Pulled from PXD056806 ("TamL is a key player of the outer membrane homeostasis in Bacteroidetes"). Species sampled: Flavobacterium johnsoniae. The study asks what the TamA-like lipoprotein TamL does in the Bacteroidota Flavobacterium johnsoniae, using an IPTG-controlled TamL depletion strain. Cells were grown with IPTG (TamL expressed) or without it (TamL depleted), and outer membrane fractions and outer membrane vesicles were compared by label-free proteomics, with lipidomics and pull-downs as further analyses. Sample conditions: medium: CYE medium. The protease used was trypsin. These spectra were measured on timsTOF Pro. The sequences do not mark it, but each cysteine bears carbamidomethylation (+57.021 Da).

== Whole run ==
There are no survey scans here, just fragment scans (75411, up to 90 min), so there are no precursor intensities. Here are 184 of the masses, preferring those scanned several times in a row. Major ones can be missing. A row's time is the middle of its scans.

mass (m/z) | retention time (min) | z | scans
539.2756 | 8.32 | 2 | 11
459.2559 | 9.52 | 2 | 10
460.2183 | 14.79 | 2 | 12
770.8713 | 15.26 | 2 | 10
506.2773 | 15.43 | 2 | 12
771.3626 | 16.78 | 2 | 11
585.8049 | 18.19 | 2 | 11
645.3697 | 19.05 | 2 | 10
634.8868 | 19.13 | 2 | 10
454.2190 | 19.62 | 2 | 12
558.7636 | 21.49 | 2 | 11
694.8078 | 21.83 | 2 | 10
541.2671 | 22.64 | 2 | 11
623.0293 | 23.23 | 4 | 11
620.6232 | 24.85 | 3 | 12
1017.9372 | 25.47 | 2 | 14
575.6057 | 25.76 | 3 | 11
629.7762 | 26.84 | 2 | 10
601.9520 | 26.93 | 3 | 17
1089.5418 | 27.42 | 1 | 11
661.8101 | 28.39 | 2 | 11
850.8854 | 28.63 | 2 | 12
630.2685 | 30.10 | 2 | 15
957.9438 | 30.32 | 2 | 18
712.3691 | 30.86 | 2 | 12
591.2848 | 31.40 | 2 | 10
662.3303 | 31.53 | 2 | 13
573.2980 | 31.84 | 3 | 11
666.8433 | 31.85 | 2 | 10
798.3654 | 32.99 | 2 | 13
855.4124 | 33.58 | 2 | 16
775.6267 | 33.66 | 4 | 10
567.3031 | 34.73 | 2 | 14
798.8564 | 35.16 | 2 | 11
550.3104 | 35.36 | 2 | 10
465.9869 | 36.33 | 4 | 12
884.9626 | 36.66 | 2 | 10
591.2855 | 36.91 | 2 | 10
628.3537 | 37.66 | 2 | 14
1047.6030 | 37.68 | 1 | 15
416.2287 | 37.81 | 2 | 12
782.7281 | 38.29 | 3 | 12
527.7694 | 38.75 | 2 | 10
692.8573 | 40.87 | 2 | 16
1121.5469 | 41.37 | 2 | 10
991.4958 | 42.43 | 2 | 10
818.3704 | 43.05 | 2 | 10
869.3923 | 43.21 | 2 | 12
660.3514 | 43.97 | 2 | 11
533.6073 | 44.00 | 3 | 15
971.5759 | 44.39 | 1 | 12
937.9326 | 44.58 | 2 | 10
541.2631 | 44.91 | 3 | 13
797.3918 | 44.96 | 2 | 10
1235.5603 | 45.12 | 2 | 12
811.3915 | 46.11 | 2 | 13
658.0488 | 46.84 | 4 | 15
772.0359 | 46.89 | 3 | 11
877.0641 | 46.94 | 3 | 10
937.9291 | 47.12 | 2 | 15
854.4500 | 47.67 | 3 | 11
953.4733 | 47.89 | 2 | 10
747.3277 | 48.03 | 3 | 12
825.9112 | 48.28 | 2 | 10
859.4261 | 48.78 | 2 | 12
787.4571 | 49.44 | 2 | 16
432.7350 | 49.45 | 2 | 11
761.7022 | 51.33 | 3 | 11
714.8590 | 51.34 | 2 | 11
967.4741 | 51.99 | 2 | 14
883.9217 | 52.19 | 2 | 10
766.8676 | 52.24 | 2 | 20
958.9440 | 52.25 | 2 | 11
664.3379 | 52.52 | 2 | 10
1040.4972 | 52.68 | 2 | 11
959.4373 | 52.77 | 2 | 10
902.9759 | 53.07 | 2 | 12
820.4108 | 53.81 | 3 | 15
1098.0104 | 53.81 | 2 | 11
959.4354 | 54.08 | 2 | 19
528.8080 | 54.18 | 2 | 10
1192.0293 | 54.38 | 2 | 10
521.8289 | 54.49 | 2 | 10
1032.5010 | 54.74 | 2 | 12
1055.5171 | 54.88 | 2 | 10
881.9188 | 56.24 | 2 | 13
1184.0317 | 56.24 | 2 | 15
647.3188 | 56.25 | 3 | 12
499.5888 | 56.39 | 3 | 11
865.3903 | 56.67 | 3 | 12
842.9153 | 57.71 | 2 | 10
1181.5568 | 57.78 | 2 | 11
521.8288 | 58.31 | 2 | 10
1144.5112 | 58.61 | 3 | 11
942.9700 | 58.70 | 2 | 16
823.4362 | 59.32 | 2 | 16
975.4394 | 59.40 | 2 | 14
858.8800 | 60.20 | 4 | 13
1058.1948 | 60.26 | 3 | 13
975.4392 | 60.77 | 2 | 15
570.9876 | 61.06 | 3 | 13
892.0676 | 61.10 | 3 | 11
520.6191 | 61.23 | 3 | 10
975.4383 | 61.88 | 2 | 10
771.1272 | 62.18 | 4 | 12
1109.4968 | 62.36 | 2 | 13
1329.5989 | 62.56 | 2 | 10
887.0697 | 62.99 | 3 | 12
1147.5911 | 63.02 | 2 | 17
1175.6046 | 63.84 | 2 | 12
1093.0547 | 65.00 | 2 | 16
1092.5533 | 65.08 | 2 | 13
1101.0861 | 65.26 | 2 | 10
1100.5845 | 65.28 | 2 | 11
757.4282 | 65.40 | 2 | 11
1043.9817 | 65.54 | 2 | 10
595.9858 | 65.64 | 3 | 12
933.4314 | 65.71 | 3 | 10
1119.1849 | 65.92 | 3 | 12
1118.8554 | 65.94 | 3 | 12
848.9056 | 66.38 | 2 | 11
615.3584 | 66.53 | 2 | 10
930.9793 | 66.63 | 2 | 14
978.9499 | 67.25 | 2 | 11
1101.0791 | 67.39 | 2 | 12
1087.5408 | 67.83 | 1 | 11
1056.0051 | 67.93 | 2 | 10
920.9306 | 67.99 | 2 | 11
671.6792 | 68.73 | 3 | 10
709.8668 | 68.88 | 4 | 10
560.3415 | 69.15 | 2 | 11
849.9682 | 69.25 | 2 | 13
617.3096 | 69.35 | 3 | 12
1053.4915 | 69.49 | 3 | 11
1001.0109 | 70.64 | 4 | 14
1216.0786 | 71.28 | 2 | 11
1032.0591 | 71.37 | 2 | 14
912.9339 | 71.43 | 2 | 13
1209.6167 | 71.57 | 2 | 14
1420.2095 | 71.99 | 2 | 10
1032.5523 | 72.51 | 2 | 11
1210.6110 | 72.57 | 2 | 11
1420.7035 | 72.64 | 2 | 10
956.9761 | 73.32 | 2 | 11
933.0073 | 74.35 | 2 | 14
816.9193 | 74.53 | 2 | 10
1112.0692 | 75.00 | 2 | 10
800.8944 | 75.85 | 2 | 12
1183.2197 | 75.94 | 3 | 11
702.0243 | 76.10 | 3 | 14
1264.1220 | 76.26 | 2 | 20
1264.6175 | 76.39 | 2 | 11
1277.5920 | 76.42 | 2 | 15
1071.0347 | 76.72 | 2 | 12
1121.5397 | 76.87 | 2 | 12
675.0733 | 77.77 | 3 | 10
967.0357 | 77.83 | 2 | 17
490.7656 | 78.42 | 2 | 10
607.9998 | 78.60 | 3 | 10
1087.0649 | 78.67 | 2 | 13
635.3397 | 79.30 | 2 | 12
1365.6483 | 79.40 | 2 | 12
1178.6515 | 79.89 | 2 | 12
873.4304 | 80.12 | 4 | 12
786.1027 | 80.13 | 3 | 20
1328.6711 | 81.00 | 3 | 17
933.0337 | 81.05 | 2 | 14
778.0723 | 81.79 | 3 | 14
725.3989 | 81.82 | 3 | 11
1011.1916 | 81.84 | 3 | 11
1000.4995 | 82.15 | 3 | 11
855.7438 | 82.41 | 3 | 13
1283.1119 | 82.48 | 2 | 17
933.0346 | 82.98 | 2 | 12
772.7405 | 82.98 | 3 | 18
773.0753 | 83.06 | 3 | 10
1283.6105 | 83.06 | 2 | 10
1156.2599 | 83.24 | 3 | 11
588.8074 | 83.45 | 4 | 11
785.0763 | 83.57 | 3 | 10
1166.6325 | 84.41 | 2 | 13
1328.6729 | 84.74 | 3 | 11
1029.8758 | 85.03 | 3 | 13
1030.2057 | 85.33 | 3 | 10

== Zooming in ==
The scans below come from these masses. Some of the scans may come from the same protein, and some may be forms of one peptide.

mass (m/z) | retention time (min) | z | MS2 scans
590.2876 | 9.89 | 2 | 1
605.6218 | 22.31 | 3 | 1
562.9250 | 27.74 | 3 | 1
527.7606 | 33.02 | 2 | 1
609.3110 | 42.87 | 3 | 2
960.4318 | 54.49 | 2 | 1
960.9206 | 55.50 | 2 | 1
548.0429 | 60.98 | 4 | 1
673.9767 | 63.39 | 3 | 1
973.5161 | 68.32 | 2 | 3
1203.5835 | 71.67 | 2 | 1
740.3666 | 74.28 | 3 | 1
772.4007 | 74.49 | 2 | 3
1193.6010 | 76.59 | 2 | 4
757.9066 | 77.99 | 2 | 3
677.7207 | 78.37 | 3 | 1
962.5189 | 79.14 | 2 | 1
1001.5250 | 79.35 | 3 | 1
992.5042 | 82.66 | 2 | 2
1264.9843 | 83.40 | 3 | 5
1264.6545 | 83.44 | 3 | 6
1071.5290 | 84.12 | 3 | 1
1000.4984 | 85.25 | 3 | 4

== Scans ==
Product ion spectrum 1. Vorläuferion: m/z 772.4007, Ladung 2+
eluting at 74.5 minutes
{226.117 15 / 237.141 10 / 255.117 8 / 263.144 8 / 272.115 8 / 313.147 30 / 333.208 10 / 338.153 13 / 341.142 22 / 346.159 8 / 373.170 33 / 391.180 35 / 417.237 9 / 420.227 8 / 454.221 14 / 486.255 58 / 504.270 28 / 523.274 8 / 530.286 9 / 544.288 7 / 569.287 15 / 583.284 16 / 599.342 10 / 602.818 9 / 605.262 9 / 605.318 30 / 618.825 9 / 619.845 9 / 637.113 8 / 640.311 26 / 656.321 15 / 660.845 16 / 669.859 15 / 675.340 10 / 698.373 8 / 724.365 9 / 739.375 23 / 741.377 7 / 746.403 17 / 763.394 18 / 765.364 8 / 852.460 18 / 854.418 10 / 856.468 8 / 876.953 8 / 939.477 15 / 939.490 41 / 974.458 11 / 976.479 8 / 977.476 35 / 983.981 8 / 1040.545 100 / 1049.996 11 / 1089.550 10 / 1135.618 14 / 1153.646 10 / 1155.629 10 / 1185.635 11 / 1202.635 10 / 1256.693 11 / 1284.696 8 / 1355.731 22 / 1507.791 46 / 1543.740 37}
Interpretation: STTTITSIVGYWSK
P(correct): 99%
Source protein: Hypothetical lipoprotein (Fjoh_0405, A5FMX3)
Assignments:
- b4-H2O+, 373.170
- b4+, 391.180
- TTTI internal, 417.237
- y3+, 420.227
- b5-H2O+, 486.255
- b5+, 504.270
- y4+, 583.284
- b6+, 605.318
- y11-H2O++, 618.825
- y5+, 640.311
- y12-NH3++, 669.859
- y6+, 739.375
- precursor-H2O++, 763.394
- y7+, 852.460
- y8+, 939.490
- y9+, 1040.545
- y10-H2O+, 1135.618
- y10+, 1153.646
- y12+, 1355.731

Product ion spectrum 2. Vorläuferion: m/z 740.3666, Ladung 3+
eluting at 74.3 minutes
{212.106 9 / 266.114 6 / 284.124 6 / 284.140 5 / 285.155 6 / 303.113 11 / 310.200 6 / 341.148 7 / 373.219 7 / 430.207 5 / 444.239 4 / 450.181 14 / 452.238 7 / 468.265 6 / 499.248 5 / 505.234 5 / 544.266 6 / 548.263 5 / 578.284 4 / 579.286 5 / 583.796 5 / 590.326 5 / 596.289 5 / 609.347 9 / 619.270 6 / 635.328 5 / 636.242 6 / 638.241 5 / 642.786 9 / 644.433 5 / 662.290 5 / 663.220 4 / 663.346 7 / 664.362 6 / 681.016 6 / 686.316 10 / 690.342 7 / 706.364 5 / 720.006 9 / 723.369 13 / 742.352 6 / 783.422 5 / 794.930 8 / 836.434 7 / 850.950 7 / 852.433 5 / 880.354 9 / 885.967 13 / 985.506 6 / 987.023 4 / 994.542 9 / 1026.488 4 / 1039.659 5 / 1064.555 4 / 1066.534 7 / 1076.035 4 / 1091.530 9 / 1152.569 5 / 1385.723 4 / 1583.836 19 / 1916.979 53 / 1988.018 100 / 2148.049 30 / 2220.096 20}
Interpretation: ACAFADPFKFEVLDDKAFK
P(correct): 99%
Source protein: SprB (sprB, A1E5U5)
Assignments:
- ADP internal, 284.124
- b3+, 303.113
- b4+, 450.181
- y8++, 468.265
- y5-H2O+, 590.326
- b6+, 636.242
- b11++, 642.786
- y17+++, 663.346
- y6+, 723.369
- y13-H2O++, 783.422
- b8+, 880.354
- y17-H2O++, 985.506
- y9+, 1064.555
- y13+, 1583.836
- y16+, 1916.979
- y17+, 1988.018
- y18+, 2148.049

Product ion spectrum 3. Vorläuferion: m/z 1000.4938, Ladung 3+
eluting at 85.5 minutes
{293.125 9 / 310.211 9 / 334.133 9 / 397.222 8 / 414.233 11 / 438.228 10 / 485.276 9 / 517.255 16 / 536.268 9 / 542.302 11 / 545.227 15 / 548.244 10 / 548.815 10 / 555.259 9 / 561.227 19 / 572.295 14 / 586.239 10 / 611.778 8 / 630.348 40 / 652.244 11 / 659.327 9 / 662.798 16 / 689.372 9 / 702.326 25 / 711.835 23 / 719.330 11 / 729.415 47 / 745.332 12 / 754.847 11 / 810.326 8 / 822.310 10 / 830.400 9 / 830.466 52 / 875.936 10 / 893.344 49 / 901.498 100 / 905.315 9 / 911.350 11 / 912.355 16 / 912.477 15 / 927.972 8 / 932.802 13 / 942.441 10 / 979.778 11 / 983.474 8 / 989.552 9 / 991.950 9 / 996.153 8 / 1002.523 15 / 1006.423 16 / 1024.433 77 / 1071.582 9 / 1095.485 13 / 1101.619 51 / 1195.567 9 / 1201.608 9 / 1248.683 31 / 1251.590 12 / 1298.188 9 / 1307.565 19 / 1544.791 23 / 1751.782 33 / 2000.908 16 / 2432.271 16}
Interpretation: DAFGCTSTAIAQTIANEFTVATVLTDGPK
P(correct): 90%
Source protein: SprB (sprB, A1E5U5)
Assignments:
- b3+, 334.133
- IAQT internal, 414.233
- y5+, 517.255
- y11-H2O++, 542.302
- y6+, 630.348
- b6+, 652.244
- y13++, 689.372
- y7+, 729.415
- b8-H2O+, 822.310
- y8+, 830.466
- b9-H2O+, 893.344
- y9+, 901.498
- b9+, 911.350
- b10-H2O+, 1006.423
- b10+, 1024.433
- y21-H2O++, 1071.582
- b11+, 1095.485
- y11+, 1101.619
- y12+, 1248.683
- b13-NH3+, 1307.565
- y15-H2O+, 1544.791
- b17+, 1751.782
- y24-NH3+, 2432.271

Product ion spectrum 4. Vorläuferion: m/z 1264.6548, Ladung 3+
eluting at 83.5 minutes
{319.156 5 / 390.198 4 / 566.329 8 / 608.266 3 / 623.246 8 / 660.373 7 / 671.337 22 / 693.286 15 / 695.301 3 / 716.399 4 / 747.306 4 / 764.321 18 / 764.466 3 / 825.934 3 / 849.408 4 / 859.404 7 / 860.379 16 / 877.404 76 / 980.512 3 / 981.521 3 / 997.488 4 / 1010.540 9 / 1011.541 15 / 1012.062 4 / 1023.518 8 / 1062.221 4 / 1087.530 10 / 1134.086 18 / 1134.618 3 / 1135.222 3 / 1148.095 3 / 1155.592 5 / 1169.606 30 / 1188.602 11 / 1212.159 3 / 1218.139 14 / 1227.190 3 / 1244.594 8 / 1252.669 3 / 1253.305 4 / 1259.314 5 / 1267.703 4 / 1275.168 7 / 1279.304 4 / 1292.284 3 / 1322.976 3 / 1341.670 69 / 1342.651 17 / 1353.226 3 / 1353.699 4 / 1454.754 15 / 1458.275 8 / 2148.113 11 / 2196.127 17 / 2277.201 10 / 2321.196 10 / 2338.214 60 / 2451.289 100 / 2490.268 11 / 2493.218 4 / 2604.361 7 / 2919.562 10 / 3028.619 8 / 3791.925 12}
Interpretation: NDSGTFAALPLTLTNGAQPVNLAAIPYTTYGGLVAGDK
P(correct): 90%
Source protein: Hypothetical lipoprotein (Fjoh_0405, A5FMX3)
Assignments:
- y3+, 319.156
- y4+, 390.198
- PVNLAA internal, 566.329
- y13++, 671.337
- b7+, 693.286
- y8+, 716.399
- b8-NH3+, 747.306
- b8+, 764.321
- a9+, 849.408
- b9-H2O+, 859.404
- b9-NH3+, 860.379
- b9+, 877.404
- y10+, 980.512
- y10+ M+1, 981.521
- y20++, 1010.540
- b11+, 1087.530
- b12+, 1188.602
- y12+, 1244.594
- y13+, 1341.670
- y27++, 1353.226
- y14+, 1454.754
- y29++, 1458.275
- y21+, 2148.113
- b22+, 2196.127
- b24-NH3+, 2321.196
- b24+, 2338.214
- b25+, 2451.289
- y26+, 2604.361
- y30+, 3028.619
- precursor+, 3791.925

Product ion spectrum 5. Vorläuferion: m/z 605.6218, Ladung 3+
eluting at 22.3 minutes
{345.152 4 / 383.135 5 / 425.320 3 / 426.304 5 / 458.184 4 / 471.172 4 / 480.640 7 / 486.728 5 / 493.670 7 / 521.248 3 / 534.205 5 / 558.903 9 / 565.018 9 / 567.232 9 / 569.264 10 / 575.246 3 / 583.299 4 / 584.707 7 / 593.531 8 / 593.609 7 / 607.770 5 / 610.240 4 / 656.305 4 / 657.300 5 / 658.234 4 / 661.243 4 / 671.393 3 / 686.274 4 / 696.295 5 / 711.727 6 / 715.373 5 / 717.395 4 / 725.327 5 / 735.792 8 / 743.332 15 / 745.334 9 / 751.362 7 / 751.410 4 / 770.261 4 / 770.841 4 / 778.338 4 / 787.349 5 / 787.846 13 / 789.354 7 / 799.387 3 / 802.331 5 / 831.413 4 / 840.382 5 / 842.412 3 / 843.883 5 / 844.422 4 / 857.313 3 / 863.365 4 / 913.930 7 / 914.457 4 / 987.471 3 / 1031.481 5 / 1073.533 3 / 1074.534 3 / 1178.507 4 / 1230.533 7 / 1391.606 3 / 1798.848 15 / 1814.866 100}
Interpretation: KIAICEEEVSHEDAGK
P(correct): 90%
Source protein: Sodium/hydrogen exchanger (Fjoh_4708, A5FAS1)
Assignments:
- b4+, 426.304
- y6+, 656.305
- y12-H2O++, 686.274
- b6+, 715.373
- y7-H2O+, 725.327
- y7+, 743.332
- b13++, 770.841
- y14-H2O++, 778.338
- y14++, 787.349
- y8+, 842.412
- y15++, 843.883
- b7+, 844.422
- precursor+, 1814.866

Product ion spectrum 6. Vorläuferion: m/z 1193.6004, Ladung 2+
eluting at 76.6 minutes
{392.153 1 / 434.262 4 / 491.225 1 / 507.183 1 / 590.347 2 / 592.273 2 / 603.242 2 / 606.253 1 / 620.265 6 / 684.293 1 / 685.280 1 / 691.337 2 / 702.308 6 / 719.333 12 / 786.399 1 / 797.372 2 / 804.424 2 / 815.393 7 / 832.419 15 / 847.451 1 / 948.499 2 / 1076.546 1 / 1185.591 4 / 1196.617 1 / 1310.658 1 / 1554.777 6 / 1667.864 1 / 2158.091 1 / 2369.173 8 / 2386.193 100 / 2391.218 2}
Interpretation: LDNNYVLPFNTFTQEGVTVSK
P(correct): 99%
Source protein: Hypothetical lipoprotein (Fjoh_0405, A5FMX3)
Assignments:
- NNY internal, 392.153
- y4+, 434.262
- NNYV internal, 491.225
- DNNY internal, 507.183
- y6+, 590.347
- a5+, 592.273
- b5-NH3+, 603.242
- b5+, 620.265
- a6+, 691.337
- b6-NH3+, 702.308
- b6+, 719.333
- a7+, 804.424
- b7-NH3+, 815.393
- b7+, 832.419
- y8+, 847.451
- y9+, 948.499
- b9+, 1076.546
- y11+, 1196.617
- y12+, 1310.658
- y14+, 1554.777
- y15+, 1667.864
- y19+, 2158.091
- precursor+, 2386.193

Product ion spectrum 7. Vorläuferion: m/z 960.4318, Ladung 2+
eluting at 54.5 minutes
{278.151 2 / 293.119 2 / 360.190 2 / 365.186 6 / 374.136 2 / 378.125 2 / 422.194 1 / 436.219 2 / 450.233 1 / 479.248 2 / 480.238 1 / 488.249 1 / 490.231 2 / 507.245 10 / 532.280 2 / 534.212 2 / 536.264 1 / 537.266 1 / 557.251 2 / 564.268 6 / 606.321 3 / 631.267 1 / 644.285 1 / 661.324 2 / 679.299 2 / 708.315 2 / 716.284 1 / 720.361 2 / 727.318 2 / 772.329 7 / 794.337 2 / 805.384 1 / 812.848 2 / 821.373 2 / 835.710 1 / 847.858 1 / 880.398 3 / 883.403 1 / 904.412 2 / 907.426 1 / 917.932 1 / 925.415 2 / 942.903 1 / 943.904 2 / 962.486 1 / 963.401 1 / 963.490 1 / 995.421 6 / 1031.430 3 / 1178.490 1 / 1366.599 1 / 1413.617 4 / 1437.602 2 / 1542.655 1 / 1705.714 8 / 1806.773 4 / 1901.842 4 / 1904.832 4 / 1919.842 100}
Interpretation: ITYEGPTYDCNGIASMK
P(correct): 99%
Source protein: SprB (sprB, A1E5U5)
Assignments:
- y2+, 278.151
- b3-H2O+, 360.190
- y3+, 365.186
- y4+, 436.219
- a4+, 479.248
- b4+, 507.245
- y5-NH3+, 532.280
- b5+, 564.268
- y6+, 606.321
- b6+, 661.324
- y7+, 720.361
- y8+, 880.398
- b8-H2O+, 907.426
- b8+, 925.415
- y9+, 995.421
- y13+, 1413.617
- y14+, 1542.655
- y15+, 1705.714
- y16+, 1806.773
- precursor+, 1919.842

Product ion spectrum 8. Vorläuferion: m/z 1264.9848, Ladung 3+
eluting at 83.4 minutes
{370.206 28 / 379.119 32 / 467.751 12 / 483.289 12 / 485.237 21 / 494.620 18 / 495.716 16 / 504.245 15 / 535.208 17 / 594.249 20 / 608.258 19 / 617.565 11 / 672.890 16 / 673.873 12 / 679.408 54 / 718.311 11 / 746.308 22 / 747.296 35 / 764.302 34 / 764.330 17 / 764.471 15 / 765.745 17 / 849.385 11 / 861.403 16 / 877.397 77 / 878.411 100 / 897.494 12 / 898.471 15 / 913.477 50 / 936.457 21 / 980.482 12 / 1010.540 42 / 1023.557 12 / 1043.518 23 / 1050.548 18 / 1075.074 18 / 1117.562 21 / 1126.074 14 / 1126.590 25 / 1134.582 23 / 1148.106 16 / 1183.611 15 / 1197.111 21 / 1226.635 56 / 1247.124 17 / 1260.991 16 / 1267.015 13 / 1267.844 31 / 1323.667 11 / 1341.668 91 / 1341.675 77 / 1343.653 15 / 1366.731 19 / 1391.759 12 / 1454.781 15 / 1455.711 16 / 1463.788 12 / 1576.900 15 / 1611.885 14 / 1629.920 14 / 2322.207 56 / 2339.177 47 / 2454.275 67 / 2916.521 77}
Interpretation: NDSGTFAALPLTLTN[Deamidated]GAQPVNLAAIPYTTYGGLVAGDK
P(correct): 45%
Lower-ranked matches: NDSGTFAALPLTLTNGAQ[Deamidated]PVNLAAIPYTTYGGLVAGDK (prob. 15%)
Source protein: Hypothetical lipoprotein (Fjoh_0405, A5FMX3), if the peptide is right
Assignments (top candidate):
- NLAA internal, 370.206
- b8-H2O+, 746.308
- b8-NH3+, 747.296
- b8+, 764.330
- b9+, 877.397
- y20++, 1010.540
- y13-H2O+, 1323.667
- y13+, 1341.668
- y14+, 1454.781
- b24-NH3+, 2322.207
- b24+, 2339.177
- y29+, 2916.521

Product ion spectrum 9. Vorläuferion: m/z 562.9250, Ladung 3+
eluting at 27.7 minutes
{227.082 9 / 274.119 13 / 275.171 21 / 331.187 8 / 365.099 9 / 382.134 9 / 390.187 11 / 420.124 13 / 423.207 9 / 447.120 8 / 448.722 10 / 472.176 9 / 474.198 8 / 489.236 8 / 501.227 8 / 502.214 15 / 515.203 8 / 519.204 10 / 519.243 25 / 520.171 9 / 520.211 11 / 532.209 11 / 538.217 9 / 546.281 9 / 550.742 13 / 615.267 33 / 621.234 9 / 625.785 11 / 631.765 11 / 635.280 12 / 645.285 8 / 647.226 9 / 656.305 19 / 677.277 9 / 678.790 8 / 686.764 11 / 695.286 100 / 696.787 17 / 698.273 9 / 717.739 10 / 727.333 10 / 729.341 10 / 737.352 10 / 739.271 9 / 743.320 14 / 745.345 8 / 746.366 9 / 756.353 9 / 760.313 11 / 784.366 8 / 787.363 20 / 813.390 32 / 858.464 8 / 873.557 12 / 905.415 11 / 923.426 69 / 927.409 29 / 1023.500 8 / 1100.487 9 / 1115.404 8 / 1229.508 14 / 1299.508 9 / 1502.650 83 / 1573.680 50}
Interpretation: IAICEEEVSHEDAGK
P(correct): 99%
Source protein: Sodium/hydrogen exchanger (Fjoh_4708, A5FAS1)
Assignments:
- y3+, 275.171
- HED internal, 382.134
- AICE internal, 474.198
- y5-H2O+, 501.227
- y5-NH3+, 502.214
- y5+, 519.243
- ICEE internal, 532.209
- y10++, 550.742
- y11++, 615.267
- y6+, 656.305
- y12-NH3++, 686.764
- y12++, 695.286
- y7+, 743.320
- y10+, 1100.487
- y11+, 1229.508
- y13+, 1502.650
- y14+, 1573.680

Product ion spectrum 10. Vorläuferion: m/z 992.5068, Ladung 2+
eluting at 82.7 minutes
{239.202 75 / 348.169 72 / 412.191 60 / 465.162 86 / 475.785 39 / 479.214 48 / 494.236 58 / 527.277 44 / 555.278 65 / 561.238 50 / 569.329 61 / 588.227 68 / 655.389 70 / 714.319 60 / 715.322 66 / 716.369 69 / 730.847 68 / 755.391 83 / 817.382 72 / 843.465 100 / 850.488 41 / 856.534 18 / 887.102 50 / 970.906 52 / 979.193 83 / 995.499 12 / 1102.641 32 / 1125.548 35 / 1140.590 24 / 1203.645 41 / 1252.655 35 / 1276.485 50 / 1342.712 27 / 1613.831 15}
Interpretation: ADALGVDIITTSLGYFGDR
P(correct): 90%
Source protein: Por secretion system C-terminal sorting domain-containing protein (SAMN05444388_105136, A0A1M5NVC3)
Assignments:
- y4+, 494.236
- b6+, 527.277
- y6+, 714.319
- b8+, 755.391
- b13-H2O+, 1252.655
- y12+, 1342.712
- y15+, 1613.831

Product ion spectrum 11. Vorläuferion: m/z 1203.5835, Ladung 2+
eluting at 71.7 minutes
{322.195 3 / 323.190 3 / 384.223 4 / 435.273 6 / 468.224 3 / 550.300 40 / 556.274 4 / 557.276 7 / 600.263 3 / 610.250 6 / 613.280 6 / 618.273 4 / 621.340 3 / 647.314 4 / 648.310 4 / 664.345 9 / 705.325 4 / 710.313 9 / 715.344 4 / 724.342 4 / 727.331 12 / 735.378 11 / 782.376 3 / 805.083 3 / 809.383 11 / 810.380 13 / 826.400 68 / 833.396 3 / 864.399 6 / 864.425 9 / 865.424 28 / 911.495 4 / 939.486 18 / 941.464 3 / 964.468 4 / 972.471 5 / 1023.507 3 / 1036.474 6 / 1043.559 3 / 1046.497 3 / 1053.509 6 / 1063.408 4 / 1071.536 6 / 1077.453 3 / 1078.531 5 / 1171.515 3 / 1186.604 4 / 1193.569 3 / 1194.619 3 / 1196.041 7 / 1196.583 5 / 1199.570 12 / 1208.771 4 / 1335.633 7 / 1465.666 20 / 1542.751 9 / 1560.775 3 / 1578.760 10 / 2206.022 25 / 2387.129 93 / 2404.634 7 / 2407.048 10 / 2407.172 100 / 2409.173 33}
Interpretation: not identified
Seems to contain ions of: VVDQNGNVLMEQNVEANDIFR [z=2] - y3+ 435.273, y4+ 550.300, b5+ 556.274, y5+ 664.345, y6+ 735.378, b8+ 826.400, y7+ 864.425, b9+ 939.486, b11+ 1199.570, y12+ 1465.666, y13+ 1578.760, y19+ 2206.022

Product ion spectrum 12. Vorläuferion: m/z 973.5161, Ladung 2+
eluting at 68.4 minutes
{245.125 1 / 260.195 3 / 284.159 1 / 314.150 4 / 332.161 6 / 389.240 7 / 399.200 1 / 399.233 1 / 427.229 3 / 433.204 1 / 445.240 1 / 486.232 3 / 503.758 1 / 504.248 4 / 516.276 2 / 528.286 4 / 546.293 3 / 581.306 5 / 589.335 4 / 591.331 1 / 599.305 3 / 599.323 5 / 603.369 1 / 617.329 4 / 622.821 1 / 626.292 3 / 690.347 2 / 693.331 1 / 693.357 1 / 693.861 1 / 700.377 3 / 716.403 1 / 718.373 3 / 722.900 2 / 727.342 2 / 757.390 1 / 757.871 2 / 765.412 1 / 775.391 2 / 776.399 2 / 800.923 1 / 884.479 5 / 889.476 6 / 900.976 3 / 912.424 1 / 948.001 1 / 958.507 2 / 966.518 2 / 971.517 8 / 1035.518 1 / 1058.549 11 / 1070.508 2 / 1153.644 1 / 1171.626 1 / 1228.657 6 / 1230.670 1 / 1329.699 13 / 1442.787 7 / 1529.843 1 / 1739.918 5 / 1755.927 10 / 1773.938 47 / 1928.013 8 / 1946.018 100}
Interpretation: TAPFSITGLSSGSHTIEIK
P(correct): 99%
Source protein: SprB (sprB, A1E5U5)
Assignments:
- y2+, 260.195
- PFS-H2O internal, 314.150
- PFS internal, 332.161
- y3+, 389.240
- b4-H2O+, 399.200
- b5-H2O+, 486.232
- b5+, 504.248
- PFSIT internal, 546.293
- a6+, 589.335
- b6-H2O+, 599.323
- y5+, 603.369
- b6+, 617.329
- b7-H2O+, 700.377
- b7+, 718.373
- b8-H2O+, 757.390
- y15++, 765.412
- b8+, 775.391
- y8+, 884.479
- y9+, 971.517
- y10+, 1058.549
- y11-H2O+, 1153.644
- y11+, 1171.626
- y12+, 1228.657
- y13+, 1329.699
- y14+, 1442.787
- y15+, 1529.843
- y17-H2O+, 1755.927
- y17+, 1773.938
- precursor+, 1946.018

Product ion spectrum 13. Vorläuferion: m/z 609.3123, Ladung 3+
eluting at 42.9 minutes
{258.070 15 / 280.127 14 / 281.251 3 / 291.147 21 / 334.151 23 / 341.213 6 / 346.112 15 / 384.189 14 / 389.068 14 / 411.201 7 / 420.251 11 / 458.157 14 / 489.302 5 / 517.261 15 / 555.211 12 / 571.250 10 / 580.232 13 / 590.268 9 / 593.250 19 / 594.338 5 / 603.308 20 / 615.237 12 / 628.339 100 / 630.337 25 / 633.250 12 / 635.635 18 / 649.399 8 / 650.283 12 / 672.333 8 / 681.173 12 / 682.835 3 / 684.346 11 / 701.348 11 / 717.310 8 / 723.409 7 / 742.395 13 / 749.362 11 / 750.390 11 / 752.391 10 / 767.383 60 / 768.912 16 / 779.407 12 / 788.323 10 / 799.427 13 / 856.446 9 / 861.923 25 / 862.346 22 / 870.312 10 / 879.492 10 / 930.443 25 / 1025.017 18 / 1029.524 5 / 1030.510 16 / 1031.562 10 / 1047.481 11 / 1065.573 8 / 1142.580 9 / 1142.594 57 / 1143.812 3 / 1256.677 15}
Interpretation: NDNNIILVYPHDDRK
P(correct): 99%
Source protein: Sodium/hydrogen exchanger (Fjoh_4708, A5FAS1)
Assignments:
- y6++, 384.189
- b4+, 458.157
- b5+, 571.250
- precursor-H2O+++, 603.308
- y10++, 628.339
- y6-H2O+, 749.362
- y6+, 767.383
- b7-H2O+, 779.407
- y14++, 856.446
- y7+, 930.443
- y8+, 1029.524
- y9+, 1142.594

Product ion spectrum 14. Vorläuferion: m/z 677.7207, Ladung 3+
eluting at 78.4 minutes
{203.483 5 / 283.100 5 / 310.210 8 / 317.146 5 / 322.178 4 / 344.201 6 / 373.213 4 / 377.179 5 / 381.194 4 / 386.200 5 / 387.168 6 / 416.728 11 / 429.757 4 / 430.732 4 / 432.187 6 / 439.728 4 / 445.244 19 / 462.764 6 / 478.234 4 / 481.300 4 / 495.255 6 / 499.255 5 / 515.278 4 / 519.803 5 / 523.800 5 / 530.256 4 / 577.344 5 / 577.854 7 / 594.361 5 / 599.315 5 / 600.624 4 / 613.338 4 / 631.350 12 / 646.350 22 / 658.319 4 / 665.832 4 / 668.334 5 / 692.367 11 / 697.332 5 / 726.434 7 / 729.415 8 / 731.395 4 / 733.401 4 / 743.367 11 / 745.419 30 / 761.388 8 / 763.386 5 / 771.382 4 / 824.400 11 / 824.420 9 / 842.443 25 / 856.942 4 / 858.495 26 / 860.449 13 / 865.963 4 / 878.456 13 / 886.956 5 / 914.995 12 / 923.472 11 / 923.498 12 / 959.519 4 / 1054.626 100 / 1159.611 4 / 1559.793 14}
Interpretation: TFTITQSVVPVLVNATVNK
P(correct): 90%
Source protein: SprB (sprB, A1E5U5)
Assignments:
- PVL internal, 310.210
- TQS internal, 317.146
- a3+, 322.178
- y7++, 373.213
- VNAT internal, 386.200
- y8++, 429.757
- b4-H2O+, 445.244
- y5-NH3+, 515.278
- y11++, 577.344
- PVLVNA internal, 594.361
- y6+, 646.350
- b6+, 692.367
- y7+, 745.419
- b7-H2O+, 761.388
- y8+, 858.495
- b8-H2O+, 860.449
- b8+, 878.456
- b9-H2O+, 959.519
- y10+, 1054.626

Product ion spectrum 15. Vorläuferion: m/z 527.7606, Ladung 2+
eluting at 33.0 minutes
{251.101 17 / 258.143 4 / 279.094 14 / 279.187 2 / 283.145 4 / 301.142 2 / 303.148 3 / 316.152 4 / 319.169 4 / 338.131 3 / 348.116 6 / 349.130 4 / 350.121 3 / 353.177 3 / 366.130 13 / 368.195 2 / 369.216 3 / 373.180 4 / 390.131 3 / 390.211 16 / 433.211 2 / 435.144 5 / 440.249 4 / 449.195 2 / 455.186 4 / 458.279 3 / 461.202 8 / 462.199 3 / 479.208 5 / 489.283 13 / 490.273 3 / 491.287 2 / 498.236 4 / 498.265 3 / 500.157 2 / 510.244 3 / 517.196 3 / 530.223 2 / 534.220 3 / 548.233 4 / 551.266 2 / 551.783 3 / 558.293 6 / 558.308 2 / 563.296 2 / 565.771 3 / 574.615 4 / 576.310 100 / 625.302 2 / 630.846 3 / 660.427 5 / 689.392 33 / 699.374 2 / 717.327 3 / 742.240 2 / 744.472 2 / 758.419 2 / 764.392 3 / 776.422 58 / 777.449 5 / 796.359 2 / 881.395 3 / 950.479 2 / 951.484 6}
Interpretation: DYSISVASGR
P(correct): 99%
Source protein: SprB (sprB, A1E5U5)
Assignments:
- a2+, 251.101
- SVA internal, 258.143
- b2+, 279.094
- y3+, 319.169
- a3+, 338.131
- b3-H2O+, 348.116
- b3+, 366.130
- y4-NH3+, 373.180
- y4+, 390.211
- b4-H2O+, 461.202
- b4+, 479.208
- y5+, 489.283
- b5-H2O+, 548.233
- y6-H2O+, 558.293
- y6+, 576.310
- y7+, 689.392
- y8-H2O+, 758.419
- y8+, 776.422

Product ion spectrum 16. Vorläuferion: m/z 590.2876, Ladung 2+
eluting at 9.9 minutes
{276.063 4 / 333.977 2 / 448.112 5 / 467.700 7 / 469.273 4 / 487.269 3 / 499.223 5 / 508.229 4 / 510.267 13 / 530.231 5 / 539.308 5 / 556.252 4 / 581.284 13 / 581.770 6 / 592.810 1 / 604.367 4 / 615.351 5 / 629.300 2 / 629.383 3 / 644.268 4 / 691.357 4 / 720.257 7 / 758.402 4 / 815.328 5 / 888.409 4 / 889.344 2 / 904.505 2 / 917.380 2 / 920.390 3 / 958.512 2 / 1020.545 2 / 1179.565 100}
Interpretation: CN[Deamidated]GDKGSITVK
P(correct): 99%
Source protein: SprB (sprB, A1E5U5)
Assignments:
- b2+, 276.063
- b4+, 448.112
- b9++, 467.700
- b10-H2O++, 508.229
- y10++, 510.267
- precursor-H2O++, 581.284
- precursor-NH3++, 581.770
- y6+, 604.367
- b7+, 720.257
- b8-H2O+, 815.328
- y9+, 904.505
- precursor+, 1179.565

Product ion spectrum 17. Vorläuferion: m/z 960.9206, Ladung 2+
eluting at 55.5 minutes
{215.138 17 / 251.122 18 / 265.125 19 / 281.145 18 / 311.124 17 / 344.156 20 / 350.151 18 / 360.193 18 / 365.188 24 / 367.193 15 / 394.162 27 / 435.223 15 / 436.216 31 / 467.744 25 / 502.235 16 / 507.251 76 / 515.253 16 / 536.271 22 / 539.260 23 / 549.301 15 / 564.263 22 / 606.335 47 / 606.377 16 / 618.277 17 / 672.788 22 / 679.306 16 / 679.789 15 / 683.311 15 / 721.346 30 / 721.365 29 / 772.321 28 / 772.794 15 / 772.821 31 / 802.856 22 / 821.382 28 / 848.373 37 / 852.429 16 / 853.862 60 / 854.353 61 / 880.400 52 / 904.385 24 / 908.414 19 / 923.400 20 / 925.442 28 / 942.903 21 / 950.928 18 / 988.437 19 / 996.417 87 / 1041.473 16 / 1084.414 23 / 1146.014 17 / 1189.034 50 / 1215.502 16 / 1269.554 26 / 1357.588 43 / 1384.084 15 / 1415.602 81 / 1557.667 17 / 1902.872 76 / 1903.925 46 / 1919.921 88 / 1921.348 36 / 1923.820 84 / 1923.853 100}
Against scan 7, the neutral mass is about 0.98 Da heavier. The peaks in common include scan 7's b4+, b5+, y3+, y4+ and y6+. Moved by the same mass: scan 7's y7+ to 721.346, y9+ to 996.417.
Interpretation: ITYEGPTYDCN[Deamidated]GIASMK
P(correct): 85%
Source protein: SprB (sprB, A1E5U5)
Assignments:
- b2+, 215.138
- b3-H2O+, 360.193
- y3+, 365.188
- TYE internal, 394.162
- y4+, 436.216
- b4+, 507.251
- a5+, 536.271
- y5+, 549.301
- b5+, 564.263
- y6+, 606.335
- y12++, 679.306
- y7+, 721.346
- y14++, 772.321
- y14++ M+1, 772.821
- y15++, 853.862
- y16++, 904.385
- b8+, 925.442
- y9+, 996.417
- y12+, 1357.588

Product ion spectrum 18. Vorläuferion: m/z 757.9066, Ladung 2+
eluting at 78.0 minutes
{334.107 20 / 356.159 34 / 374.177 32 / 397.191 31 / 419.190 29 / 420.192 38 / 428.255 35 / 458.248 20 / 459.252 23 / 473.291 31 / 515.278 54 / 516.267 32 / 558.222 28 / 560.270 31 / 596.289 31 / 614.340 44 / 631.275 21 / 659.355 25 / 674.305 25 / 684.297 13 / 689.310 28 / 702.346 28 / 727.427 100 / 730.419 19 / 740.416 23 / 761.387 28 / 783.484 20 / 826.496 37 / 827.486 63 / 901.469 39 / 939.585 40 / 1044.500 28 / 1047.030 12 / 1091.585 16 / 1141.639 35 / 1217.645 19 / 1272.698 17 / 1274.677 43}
Interpretation: EIMSDIVIVGWPR
P(correct): 99%
Source protein: Sodium/hydrogen exchanger (Fjoh_4708, A5FAS1)
Assignments:
- MSD internal, 334.107
- b3-H2O+, 356.159
- b3+, 374.177
- y3+, 458.248
- y4+, 515.278
- b5-H2O+, 558.222
- y5+, 614.340
- b6+, 689.310
- y6+, 727.427
- y7+, 826.496
- b8+, 901.469
- y8+, 939.585
- y10+, 1141.639
- y11+, 1272.698

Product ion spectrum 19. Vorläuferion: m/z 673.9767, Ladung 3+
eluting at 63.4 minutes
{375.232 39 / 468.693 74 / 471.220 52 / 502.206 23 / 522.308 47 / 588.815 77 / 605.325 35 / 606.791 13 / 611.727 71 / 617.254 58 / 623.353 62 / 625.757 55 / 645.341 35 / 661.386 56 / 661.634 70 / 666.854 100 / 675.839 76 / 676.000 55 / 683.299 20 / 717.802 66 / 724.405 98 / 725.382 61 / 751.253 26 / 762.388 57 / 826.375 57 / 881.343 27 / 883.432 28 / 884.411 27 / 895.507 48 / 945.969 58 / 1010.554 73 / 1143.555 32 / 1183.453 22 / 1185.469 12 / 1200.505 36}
Interpretation: YNHTYSDMNGITTFISR
P(correct): 90%
Source protein: Por secretion system C-terminal sorting domain-containing protein (SAMN05444388_105136, A0A1M5NVC3)
Assignments:
- y3+, 375.232
- y4+, 522.308
- y5+, 623.353
- y6+, 724.405
- b7+, 881.343
- b10+, 1183.453

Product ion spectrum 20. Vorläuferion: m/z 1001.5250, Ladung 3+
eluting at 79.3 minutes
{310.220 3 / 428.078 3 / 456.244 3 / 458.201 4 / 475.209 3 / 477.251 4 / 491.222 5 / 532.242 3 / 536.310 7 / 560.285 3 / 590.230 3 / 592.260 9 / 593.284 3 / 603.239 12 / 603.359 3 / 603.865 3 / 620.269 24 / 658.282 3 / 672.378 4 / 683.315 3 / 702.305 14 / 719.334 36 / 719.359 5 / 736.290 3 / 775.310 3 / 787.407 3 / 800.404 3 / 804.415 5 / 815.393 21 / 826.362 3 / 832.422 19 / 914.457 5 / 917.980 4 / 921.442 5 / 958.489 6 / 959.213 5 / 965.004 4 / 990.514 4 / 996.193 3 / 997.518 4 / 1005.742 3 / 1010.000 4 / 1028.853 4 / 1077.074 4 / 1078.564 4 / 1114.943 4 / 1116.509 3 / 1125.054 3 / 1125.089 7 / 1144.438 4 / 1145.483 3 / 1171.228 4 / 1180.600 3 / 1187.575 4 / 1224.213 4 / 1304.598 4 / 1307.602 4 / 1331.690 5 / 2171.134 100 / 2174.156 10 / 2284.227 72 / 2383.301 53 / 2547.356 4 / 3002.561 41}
Relative to scan 6, this peptide measures about 616.37 Da heavier. Shared peaks include scan 6's b5+, b6+ and b7+. Shifted by that mass: that scan's y14+ to 2171.134 (y19+ here), y15+ to 2284.227 (y20+ here).
Interpretation: LDNNYVLPFNTFTQEGVTVSKVELFK
P(correct): 60%
Source protein: Hypothetical lipoprotein (Fjoh_0405, A5FMX3), if the peptide is right
Assignments:
- y4+, 536.310
- b5-NH3+, 603.239
- y11++, 603.865
- b5+, 620.269
- b6-NH3+, 702.305
- b6+, 719.334
- b7-NH3+, 815.393
- b7+, 832.422
- y19-H2O++, 1077.074
- y19+, 2171.134
- y20+, 2284.227
- y21+, 2383.301
- precursor+, 3002.561

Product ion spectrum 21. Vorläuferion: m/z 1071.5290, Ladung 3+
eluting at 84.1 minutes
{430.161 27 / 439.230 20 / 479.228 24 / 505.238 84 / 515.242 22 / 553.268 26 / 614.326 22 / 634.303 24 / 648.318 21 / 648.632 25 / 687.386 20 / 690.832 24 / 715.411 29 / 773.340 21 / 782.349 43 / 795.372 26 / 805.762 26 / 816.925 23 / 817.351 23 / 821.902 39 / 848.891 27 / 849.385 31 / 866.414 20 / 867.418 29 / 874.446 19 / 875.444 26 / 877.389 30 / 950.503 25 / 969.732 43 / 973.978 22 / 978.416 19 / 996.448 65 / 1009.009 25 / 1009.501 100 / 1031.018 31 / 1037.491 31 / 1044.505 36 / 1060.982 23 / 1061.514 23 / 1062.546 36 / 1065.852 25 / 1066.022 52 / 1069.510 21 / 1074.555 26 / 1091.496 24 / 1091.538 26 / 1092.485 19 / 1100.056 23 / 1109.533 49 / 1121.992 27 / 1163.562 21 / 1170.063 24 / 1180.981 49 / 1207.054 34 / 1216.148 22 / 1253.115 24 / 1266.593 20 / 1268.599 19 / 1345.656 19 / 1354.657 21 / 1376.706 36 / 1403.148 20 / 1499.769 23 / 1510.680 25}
Interpretation: unidentified
Seems to contain ions of: NNYLQGLASLTDLLDAENASLEAQNNYTR [z=3] - y3+ 439.230, b4+ 505.238, y6+ 795.372, y7+ 866.414, b8+ 874.446, b10+ 1074.555

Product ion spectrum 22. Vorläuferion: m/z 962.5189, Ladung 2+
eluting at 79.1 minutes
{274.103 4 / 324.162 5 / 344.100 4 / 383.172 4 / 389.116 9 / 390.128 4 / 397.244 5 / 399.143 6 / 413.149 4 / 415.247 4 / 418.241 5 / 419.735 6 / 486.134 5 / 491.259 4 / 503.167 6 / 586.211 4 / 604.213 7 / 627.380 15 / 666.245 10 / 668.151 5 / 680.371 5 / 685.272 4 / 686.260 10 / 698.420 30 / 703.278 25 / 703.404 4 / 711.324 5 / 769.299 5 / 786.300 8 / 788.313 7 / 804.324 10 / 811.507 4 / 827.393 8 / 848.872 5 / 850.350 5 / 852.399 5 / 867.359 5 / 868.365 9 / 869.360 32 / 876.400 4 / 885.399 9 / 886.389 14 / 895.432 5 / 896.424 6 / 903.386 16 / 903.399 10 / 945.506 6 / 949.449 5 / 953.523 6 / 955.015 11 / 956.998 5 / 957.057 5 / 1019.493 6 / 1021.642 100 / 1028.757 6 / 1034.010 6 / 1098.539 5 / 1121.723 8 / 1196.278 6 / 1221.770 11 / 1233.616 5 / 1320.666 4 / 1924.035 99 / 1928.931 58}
Interpretation: NGCGNTVTVPILAPLELR
P(correct): 90%
Source protein: SprB (sprB, A1E5U5)
Assignments:
- VTVP internal, 397.244
- b5-NH3+, 486.134
- b5+, 503.167
- b6-H2O+, 586.211
- b6+, 604.213
- y5+, 627.380
- b7-H2O+, 685.272
- b7-NH3+, 686.260
- y6+, 698.420
- b7+, 703.278
- b8+, 804.324
- y7+, 811.507
- b9-H2O+, 885.399
- b9-NH3+, 886.389
- b9+, 903.399
- precursor-H2O++, 953.523
- y9+, 1021.642
- y11+, 1221.770
- precursor+, 1924.035

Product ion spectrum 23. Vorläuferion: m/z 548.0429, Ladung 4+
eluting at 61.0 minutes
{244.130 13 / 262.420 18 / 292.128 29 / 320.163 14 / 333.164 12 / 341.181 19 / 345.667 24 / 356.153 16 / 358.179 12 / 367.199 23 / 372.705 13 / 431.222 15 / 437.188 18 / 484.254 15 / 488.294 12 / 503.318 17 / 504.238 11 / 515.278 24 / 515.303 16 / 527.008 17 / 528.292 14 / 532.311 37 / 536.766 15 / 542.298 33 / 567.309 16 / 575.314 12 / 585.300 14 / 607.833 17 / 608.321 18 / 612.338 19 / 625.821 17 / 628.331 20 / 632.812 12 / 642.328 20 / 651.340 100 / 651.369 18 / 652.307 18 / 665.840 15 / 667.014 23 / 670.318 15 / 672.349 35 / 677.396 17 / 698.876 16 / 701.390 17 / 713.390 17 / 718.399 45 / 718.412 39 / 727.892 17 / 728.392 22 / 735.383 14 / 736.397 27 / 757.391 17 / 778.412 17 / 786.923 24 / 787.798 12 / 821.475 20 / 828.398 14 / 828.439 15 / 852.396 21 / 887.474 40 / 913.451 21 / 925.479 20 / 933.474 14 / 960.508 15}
Interpretation: TAPFSITGLSSGSHTIEIKDK
P(correct): 90%
Source protein: SprB (sprB, A1E5U5)
Assignments:
- y2-H2O+, 244.130
- y4+, 503.318
- b5+, 504.238
- y11++, 607.833
- y12-H2O++, 642.328
- y12++, 651.340
- y13-H2O++, 698.876
- y14-NH3++, 727.892
- y14-NH3++ M+1, 728.392
- y14++, 736.397
- b8-H2O+, 757.391
- y15-NH3++, 778.412
- y15++, 786.923
- y18++, 960.508

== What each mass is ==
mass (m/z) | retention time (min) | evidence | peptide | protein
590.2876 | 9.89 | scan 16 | CN[Deamidated]GDKGSITVK | sprB
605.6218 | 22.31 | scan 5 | KIAICEEEVSHEDAGK | Sodium/hydrogen exchanger (A5FAS1)
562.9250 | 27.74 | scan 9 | IAICEEEVSHEDAGK | Sodium/hydrogen exchanger (A5FAS1)
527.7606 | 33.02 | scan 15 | DYSISVASGR | sprB
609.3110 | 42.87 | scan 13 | NDNNIILVYPHDDRK | Sodium/hydrogen exchanger (A5FAS1)
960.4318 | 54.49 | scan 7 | ITYEGPTYDCNGIASMK | sprB
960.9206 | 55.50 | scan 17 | ITYEGPTYDCN[Deamidated]GIASMK | sprB
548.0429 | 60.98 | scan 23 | TAPFSITGLSSGSHTIEIKDK | sprB
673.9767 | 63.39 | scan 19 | YNHTYSDMNGITTFISR | Por secretion system C-terminal sorting domain-containing protein (A0A1M5NVC3)
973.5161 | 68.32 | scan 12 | TAPFSITGLSSGSHTIEIK | sprB
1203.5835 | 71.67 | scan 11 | unlabelled | -
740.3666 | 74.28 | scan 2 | ACAFADPFKFEVLDDKAFK | sprB
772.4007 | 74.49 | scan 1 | STTTITSIVGYWSK | Hypothetical lipoprotein (A5FMX3)
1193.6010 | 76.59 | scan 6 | LDNNYVLPFNTFTQEGVTVSK | Hypothetical lipoprotein (A5FMX3)
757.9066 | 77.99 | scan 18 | EIMSDIVIVGWPR | Sodium/hydrogen exchanger (A5FAS1)
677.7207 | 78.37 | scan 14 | TFTITQSVVPVLVNATVNK | sprB
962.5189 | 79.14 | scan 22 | NGCGNTVTVPILAPLELR | sprB
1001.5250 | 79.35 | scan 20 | LDNNYVLPFNTFTQEGVTVSKVELFK (uncertain) | Hypothetical lipoprotein (A5FMX3), if the peptide is right
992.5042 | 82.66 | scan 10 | ADALGVDIITTSLGYFGDR | Por secretion system C-terminal sorting domain-containing protein (A0A1M5NVC3)
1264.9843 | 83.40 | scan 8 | NDSGTFAALPLTLTN[Deamidated]GAQPVNLAAIPYTTYGGLVAGDK (only a guess) | Hypothetical lipoprotein (A5FMX3), if the peptide is right
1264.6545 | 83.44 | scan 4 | NDSGTFAALPLTLTNGAQPVNLAAIPYTTYGGLVAGDK | Hypothetical lipoprotein (A5FMX3)
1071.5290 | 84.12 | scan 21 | unlabelled | -
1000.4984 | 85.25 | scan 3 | DAFGCTSTAIAQTIANEFTVATVLTDGPK | sprB

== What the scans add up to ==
- Scans 1, 4 and 6: 3 peptides of Hypothetical lipoprotein (Fjoh_0405, A5FMX3). These scans cover residues 46-66 and 193-244 of its 272 residues. Scans 8 and 20 may belong here too.
- Scans 2, 3, 7, 12, 14, 15, 16, 17, 22 and 23: 9 peptides of SprB (sprB, A1E5U5). These scans cover residues 287-297, 616-632, 890-908, 2853-2881, 3357-3375, 3496-3516, 3677-3686 and 5299-5316 of its 6497 residues.
- Scans 5, 9, 13 and 18: 4 peptides of Sodium/hydrogen exchanger (Fjoh_4708, A5FAS1). These scans cover residues 396-411, 505-517 and 665-679 of its 715 residues.
- Scans 10 and 19: 2 peptides of Por secretion system C-terminal sorting domain-containing protein (SAMN05444388_105136, A0A1M5NVC3). These scans cover residues 268-286 and 291-307 of its 533 residues.